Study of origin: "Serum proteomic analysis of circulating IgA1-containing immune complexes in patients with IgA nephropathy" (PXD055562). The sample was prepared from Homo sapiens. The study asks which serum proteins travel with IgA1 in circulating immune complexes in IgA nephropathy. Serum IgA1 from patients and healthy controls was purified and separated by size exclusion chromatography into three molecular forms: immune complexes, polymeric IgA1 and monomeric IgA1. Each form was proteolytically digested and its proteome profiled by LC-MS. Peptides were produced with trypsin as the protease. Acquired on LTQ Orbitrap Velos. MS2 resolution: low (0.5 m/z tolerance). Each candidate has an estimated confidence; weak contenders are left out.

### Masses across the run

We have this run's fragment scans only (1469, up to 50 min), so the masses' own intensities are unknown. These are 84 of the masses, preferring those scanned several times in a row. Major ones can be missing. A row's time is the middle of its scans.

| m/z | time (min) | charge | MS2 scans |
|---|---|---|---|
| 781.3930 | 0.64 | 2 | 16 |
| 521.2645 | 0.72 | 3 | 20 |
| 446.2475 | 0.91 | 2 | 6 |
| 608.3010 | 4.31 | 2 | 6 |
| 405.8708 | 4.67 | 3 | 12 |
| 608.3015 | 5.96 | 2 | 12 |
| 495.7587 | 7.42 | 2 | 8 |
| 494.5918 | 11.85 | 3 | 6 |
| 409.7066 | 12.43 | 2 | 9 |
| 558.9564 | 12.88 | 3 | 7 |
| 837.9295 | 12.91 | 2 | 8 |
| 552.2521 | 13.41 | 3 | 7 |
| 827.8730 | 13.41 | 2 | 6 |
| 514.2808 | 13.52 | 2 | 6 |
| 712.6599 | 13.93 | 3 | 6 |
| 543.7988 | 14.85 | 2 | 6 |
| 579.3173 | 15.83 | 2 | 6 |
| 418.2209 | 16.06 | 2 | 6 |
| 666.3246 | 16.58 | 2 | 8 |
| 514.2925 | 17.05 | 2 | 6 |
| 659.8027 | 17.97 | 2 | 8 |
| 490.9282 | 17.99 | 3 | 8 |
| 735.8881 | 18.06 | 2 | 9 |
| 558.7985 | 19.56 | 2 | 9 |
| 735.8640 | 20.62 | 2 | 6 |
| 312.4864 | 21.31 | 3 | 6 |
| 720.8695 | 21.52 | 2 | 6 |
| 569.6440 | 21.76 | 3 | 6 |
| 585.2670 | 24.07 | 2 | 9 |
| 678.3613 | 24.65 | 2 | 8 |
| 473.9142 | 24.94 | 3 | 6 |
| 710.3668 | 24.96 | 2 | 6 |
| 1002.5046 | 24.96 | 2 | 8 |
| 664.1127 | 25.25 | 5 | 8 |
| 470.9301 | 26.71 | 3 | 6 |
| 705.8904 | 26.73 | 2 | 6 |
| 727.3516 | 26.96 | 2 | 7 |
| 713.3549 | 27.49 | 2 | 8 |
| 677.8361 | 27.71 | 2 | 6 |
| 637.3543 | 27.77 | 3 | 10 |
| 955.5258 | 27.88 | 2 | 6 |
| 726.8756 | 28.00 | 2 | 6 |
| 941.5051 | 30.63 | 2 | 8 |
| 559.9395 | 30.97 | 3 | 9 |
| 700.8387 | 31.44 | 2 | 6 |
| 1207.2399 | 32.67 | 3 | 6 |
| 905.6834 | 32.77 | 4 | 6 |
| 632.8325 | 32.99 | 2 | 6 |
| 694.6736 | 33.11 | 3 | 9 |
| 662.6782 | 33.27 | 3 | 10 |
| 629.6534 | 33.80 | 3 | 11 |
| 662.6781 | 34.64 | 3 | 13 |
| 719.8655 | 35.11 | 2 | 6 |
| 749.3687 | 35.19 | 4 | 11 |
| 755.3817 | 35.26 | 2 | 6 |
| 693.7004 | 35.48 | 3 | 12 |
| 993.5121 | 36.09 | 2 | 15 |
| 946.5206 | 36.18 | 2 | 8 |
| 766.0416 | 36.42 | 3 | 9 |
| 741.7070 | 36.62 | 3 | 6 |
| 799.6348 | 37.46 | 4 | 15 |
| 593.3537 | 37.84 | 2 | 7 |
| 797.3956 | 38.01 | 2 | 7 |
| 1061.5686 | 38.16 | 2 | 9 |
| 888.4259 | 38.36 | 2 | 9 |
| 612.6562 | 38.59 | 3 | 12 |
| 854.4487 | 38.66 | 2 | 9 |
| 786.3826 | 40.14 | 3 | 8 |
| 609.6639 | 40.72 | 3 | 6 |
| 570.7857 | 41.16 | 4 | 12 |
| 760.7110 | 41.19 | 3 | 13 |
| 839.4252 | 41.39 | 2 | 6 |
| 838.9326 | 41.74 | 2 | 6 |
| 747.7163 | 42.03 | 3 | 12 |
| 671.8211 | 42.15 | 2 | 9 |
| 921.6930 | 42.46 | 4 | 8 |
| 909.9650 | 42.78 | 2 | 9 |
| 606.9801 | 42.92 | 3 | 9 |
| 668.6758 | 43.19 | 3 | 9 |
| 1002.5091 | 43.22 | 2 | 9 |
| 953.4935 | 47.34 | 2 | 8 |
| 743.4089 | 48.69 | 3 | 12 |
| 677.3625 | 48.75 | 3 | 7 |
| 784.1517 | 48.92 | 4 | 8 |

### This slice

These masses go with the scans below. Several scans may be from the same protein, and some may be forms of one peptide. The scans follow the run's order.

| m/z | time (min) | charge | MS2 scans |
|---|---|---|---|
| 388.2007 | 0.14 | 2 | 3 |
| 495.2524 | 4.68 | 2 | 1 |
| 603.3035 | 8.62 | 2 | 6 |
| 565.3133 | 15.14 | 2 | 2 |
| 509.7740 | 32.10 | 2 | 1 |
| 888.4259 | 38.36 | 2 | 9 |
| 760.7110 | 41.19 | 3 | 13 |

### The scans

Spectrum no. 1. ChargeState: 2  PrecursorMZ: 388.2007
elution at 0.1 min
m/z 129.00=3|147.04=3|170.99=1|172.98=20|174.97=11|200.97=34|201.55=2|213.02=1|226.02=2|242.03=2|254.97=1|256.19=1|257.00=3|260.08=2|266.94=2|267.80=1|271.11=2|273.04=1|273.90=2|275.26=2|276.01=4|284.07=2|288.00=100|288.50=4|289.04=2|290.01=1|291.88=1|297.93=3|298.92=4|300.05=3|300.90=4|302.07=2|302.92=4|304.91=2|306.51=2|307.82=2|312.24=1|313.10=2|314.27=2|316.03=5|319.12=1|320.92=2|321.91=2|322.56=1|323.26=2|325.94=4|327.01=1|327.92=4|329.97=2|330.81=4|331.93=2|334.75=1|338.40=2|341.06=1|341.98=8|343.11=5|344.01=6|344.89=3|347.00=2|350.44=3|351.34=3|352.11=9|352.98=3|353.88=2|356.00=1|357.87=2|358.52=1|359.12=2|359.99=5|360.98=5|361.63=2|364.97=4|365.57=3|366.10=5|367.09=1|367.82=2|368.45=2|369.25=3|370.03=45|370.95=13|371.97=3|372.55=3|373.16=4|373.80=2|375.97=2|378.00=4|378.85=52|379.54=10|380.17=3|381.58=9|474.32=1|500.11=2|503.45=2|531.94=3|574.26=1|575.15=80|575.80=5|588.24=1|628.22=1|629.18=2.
Matched peaks: y1 174.97, y2 276.01, y5 575.15, y5^2+ 288.00, b2 200.97, b5 500.11, a2 172.98, p-H2O^2+ 378.85
Peptide call: EAAEVTR
How sure: outside chance, 25%
Next best: EASEALR [outside chance, 10%]
More than one sequence is compatible with the scan.

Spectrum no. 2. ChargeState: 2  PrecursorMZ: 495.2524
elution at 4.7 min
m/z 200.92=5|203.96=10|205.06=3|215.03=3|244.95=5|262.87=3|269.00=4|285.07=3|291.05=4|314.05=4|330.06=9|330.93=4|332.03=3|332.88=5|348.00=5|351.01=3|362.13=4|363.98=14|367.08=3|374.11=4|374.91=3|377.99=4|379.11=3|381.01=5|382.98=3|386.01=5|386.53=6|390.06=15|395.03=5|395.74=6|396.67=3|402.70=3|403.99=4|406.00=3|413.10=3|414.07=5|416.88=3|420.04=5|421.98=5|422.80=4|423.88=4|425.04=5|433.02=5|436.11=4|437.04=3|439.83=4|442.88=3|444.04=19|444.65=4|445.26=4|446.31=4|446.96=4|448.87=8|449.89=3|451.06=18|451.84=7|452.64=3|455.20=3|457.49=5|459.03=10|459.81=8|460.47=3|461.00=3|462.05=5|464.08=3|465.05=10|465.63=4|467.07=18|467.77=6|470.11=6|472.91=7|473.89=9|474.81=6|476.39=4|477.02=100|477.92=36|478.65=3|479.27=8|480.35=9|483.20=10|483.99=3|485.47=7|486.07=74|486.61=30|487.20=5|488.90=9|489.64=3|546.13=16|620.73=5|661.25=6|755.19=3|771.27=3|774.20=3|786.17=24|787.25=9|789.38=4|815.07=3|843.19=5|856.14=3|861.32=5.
Matched peaks: y2 203.96, y4 390.06, y5 546.13, y6 661.25, b2 200.92, b4 444.04, b7 786.17, b8 843.19, y7-H2O 771.27, p-H2O^2+ 486.07, b7 isotope 787.25
Peptide call: SLQDRGEGK
How sure: secure, 99%
From: Plasma protease C1 inhibitor (SERPING1, P05155)

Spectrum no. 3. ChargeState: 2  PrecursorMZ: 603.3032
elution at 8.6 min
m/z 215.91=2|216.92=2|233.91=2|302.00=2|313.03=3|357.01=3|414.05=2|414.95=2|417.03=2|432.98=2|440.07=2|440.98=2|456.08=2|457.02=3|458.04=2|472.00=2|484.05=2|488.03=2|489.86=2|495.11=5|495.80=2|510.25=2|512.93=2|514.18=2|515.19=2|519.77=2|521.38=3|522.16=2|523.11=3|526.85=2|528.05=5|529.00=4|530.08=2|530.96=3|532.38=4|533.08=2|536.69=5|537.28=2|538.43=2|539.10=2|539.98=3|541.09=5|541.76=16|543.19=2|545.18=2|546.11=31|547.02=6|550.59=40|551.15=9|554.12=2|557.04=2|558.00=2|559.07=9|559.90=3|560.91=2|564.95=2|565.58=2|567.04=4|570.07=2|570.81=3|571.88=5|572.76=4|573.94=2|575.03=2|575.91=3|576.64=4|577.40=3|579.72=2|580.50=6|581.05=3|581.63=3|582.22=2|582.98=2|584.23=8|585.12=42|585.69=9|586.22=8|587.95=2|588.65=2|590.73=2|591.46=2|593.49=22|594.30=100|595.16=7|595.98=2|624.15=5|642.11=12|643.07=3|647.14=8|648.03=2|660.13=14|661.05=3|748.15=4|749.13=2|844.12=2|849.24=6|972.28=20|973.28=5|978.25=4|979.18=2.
Matched peaks: y2 233.91, y5 546.11, y6 647.14, y7 748.15, y8 849.24, y9 978.25, b4 357.01, b6 559.07, b7 660.13, b10 972.28, b11^2+ 550.59, y2-H2O 215.91, b5-H2O 440.07, b6-H2O 541.09, b7-H2O 642.11, b11-H2O^2+ 541.76, p-H2O^2+ 594.30, y5 isotope 547.02, b6 isotope 559.90, b7-H2O isotope 643.07, y6 isotope 648.03, b7 isotope 661.05, y7 isotope 749.13, b10 isotope 973.28, y9 isotope 979.18
Peptide call: AGVETTTPSKQS
How sure: secure, 99%
From: Immunoglobulin lambda constant 2 (IGLC2, P0DOY2) (or a close relative)

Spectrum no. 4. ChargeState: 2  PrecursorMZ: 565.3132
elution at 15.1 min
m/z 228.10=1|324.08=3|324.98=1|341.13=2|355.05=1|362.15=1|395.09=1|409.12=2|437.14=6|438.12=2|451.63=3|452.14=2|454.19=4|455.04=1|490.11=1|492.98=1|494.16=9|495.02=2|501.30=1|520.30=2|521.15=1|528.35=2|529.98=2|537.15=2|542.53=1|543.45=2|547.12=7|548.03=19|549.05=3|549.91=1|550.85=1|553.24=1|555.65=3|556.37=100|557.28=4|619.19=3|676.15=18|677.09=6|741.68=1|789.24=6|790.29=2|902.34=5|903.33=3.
Matched peaks: y5 548.03, y6 619.19, y7 676.15, y8 789.24, y9 902.34, y9^2+ 451.63, b3 341.13, b4 454.19, b3-NH3 324.08, b4-NH3 437.14, b5-NH3 494.16, p-H2O^2+ 556.37, b4-NH3 isotope 438.12, b4 isotope 455.04, b5-NH3 isotope 495.02, y5 isotope 549.05, y7 isotope 677.09, y8 isotope 790.29, y9 isotope 903.33
Peptide call: QVLLGAGENTK
How sure: secure, 99%
From: Plasma protease C1 inhibitor (SERPING1, P05155)

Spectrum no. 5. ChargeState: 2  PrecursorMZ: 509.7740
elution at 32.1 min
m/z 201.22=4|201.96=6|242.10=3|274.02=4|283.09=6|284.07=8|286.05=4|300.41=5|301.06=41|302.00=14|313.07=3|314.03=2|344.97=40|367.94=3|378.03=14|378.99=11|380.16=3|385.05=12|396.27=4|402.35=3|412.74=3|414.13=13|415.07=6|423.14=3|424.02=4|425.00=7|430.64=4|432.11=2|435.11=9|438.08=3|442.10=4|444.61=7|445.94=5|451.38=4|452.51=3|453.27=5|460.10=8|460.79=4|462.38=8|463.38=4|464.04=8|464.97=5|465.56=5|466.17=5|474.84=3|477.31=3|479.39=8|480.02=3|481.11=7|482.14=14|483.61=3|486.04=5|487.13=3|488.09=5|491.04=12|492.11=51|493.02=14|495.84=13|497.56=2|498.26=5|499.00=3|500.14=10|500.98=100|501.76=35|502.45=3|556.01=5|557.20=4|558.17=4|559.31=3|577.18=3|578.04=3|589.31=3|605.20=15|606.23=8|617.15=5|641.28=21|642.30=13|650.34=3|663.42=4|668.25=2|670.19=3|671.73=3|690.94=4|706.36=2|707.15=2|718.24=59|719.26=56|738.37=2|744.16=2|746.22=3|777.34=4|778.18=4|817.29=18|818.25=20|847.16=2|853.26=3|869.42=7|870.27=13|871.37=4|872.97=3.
Matched peaks: y3 378.03, y5 605.20, y6 718.24, y7 817.29, b2 201.96, b3 301.06, b4 414.13, b6 641.28, b7 738.37, b8 869.42, b8^2+ 435.11, b3-H2O 283.09, b3-NH3 284.07, p-H2O^2+ 500.98
Peptide call: NSVIKVPMM
How sure: secure, 99%
From: Plasma protease C1 inhibitor (SERPING1, P05155)

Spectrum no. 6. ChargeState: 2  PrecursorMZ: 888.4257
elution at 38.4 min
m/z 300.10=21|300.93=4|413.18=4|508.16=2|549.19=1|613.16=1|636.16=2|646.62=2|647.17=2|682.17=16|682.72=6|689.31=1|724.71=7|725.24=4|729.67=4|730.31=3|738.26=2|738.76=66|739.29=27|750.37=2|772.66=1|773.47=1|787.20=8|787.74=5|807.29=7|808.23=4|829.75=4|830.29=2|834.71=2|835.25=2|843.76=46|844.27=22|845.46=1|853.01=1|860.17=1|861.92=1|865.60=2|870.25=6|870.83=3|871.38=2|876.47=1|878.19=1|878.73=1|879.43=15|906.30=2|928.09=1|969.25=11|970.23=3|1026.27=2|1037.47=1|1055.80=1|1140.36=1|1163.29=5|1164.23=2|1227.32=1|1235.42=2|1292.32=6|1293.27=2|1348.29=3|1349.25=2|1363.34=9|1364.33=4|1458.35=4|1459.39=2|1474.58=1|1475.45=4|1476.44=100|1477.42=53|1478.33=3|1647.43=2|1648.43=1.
Matched peaks: y3 300.10, y4 413.18, y6 613.16, y8 807.29, y14 1475.45, y14^2+ 738.26, b3 300.93, b8 870.25, b9 969.25, b10 1026.27, b11 1163.29, b12 1292.32, b13 1363.34, b13^2+ 682.17, b14 1476.44, b16^2+ 843.76, b7 or b14^2+ 739.29, b15^2+ or y15-H2O^2+ 787.20, p-H2O^2+ 879.43, y8 isotope 808.23, b9 isotope 970.23, b11 isotope 1164.23, b12 isotope 1293.27, b13 isotope 1364.33, b14 isotope 1477.42
Peptide call: KGDTFSCMVGHEALPLA
How sure: secure, 99%
From: Immunoglobulin heavy constant alpha 1 (IGHA1, P01876)

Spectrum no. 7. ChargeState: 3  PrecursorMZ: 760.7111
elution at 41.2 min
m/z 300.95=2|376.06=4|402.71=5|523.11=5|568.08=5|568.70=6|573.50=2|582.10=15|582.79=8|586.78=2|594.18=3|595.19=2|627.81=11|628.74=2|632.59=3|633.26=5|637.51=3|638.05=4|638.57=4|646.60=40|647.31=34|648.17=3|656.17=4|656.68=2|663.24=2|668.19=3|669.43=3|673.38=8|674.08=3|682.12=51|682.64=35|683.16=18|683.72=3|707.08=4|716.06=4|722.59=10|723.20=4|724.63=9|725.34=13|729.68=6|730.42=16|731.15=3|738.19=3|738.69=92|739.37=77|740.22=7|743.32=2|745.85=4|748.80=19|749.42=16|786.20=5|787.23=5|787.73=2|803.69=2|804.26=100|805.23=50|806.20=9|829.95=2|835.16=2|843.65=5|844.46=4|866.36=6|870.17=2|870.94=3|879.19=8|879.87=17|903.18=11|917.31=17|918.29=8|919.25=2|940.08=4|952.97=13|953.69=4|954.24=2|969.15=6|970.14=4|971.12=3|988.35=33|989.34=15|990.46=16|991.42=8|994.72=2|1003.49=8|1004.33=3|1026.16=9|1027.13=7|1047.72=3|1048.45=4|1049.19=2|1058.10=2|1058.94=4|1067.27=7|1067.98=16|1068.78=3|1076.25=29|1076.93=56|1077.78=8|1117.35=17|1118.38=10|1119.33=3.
Against scan 6, this peptide measures about 504.27 Da heavier. The peaks in common include scan 6's b3, b8, b9, b10 and b13^2+. Shifted by that mass, divided by the ion's charge: scan 6's y3 to 804.26 (y7 here), y4 to 917.31 (y8 here), y6 to 1117.35 (y10 here), y14^2+ to 990.46 (y18^2+ here).
Matched peaks: y3 376.06, y4 523.11, y5 594.18, y7 804.26, y8 917.31, y9 988.35, y10 1117.35, y11^2+ 627.81, y12^2+ 656.17, y16^2+ 866.36, y18^2+ 990.46, y20^2+ 1076.93, b3 300.95, b8 870.17, b9 969.15, b10 1026.16, b11^2+ 582.10, b12^2+ 646.60, b13^2+ 682.12, b14^2+ 738.69, b17^2+ 879.87, b18^2+ 952.97, y7 isotope 805.23, y8 isotope 918.29, b9 isotope 970.14, y9 isotope 989.34, b10 isotope 1027.13, y10 isotope 1118.38
Peptide call: KGDTFSCMVGHEALPLAFTQK
How sure: secure, 99%
From: Immunoglobulin heavy constant alpha 1 (IGHA1, P01876)

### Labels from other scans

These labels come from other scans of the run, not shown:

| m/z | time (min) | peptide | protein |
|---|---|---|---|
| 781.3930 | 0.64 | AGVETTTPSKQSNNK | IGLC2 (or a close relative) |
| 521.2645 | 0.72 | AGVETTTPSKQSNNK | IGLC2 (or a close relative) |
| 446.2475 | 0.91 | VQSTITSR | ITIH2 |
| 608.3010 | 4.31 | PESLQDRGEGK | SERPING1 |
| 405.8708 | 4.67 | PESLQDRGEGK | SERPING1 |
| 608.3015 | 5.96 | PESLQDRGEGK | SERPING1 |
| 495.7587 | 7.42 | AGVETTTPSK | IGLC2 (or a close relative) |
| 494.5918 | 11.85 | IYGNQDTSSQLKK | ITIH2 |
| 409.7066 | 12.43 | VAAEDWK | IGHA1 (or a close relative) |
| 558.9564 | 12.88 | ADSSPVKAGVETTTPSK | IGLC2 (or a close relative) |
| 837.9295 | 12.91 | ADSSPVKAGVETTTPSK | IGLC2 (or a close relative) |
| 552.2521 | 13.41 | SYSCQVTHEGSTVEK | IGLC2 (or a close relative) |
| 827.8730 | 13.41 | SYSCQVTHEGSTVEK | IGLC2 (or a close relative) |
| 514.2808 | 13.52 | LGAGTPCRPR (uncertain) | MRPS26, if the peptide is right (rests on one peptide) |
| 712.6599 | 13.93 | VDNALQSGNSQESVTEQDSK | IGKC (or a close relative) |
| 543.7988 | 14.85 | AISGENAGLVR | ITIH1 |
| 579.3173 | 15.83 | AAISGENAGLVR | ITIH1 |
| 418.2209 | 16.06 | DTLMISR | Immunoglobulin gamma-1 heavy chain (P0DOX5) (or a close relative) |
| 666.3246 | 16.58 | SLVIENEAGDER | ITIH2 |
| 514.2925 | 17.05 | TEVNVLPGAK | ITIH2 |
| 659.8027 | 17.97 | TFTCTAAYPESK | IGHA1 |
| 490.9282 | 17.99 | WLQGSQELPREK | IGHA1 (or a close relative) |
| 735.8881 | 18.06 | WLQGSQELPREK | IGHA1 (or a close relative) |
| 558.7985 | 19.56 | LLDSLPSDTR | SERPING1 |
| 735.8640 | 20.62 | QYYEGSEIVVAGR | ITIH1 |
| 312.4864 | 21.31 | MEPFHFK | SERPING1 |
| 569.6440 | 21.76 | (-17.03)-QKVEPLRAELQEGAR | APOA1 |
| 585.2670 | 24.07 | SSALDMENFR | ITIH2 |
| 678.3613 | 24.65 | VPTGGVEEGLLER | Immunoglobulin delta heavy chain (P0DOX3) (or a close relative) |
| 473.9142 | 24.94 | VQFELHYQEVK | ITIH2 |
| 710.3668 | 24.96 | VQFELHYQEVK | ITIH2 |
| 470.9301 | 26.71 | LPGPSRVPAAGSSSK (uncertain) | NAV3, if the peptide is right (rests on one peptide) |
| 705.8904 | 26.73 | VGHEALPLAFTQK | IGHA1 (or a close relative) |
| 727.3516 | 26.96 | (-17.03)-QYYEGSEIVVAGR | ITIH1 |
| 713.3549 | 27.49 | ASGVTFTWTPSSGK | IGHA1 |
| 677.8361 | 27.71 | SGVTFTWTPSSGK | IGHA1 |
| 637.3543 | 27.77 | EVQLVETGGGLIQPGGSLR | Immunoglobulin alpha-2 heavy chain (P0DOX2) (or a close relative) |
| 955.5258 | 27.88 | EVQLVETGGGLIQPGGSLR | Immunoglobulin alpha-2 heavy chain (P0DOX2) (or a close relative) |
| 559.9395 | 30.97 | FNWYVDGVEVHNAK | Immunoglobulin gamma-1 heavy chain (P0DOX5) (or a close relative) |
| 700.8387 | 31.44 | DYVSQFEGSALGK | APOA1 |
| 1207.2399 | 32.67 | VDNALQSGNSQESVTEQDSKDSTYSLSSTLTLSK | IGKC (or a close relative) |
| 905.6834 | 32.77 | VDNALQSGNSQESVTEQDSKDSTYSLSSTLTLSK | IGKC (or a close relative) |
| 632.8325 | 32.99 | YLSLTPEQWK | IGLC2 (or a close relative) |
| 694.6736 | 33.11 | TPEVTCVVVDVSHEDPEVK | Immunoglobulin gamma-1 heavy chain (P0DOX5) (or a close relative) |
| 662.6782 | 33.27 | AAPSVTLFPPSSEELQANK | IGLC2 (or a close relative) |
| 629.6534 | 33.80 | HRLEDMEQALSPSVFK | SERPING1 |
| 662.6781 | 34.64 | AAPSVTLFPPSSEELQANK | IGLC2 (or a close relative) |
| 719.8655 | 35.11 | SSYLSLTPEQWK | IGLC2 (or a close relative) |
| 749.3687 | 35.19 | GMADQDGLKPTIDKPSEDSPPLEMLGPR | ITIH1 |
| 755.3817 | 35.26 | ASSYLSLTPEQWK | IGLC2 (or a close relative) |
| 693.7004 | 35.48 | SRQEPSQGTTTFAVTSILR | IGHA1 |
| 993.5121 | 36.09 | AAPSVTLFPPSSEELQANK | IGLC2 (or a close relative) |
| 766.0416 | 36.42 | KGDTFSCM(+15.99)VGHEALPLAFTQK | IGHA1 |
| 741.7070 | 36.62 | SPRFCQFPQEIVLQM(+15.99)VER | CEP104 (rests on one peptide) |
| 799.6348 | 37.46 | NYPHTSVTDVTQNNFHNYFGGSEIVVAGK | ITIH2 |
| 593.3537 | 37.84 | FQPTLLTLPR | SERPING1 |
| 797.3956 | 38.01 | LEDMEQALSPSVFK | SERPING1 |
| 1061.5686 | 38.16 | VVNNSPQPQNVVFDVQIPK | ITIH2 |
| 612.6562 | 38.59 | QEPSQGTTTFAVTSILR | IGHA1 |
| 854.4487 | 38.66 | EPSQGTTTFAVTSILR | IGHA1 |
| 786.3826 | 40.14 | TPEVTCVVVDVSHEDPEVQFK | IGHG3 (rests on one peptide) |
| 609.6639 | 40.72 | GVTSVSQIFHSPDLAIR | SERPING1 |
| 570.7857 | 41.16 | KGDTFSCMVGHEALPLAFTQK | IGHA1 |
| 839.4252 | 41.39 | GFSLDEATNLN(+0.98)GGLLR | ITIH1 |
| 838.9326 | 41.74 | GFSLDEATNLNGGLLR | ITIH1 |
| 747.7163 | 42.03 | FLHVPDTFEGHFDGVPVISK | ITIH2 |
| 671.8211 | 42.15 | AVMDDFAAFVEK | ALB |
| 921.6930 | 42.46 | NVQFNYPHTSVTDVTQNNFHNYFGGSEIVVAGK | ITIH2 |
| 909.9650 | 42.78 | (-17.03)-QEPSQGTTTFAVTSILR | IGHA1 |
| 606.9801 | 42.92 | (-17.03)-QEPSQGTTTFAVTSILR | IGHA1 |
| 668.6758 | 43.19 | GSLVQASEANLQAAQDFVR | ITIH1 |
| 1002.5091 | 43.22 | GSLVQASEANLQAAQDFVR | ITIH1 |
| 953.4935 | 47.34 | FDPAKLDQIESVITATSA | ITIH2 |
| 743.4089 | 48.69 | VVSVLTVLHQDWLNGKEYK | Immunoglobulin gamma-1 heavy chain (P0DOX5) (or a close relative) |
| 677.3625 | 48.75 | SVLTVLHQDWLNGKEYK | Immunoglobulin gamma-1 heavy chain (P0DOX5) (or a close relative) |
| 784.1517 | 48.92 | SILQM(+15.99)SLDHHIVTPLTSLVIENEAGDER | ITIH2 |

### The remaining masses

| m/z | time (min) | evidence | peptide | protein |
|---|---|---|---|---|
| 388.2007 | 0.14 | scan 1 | EAAEVTR (only a guess) | - |
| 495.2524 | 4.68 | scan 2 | SLQDRGEGK | SERPING1 |
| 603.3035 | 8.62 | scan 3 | AGVETTTPSKQS | IGLC2 (or a close relative) |
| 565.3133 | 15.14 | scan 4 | QVLLGAGENTK | SERPING1 |
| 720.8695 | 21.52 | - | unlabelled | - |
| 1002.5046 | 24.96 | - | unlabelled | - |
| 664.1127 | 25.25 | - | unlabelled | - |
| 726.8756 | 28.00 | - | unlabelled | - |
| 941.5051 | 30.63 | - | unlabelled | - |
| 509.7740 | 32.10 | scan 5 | NSVIKVPMM | SERPING1 |
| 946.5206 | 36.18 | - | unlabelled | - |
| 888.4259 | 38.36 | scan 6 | KGDTFSCMVGHEALPLA | IGHA1 |
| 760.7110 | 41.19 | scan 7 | KGDTFSCMVGHEALPLAFTQK | IGHA1 |

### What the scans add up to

- Scans 2, 4 and 5: 3 peptides of Plasma protease C1 inhibitor (SERPING1, P05155). These scans cover residues 36-44, 180-190 and 317-325 of its 500 residues.
- Scans 6 and 7: 2 peptides of Immunoglobulin heavy constant alpha 1 (IGHA1, P01876). These scans cover residues 307-327 of its 398 residues.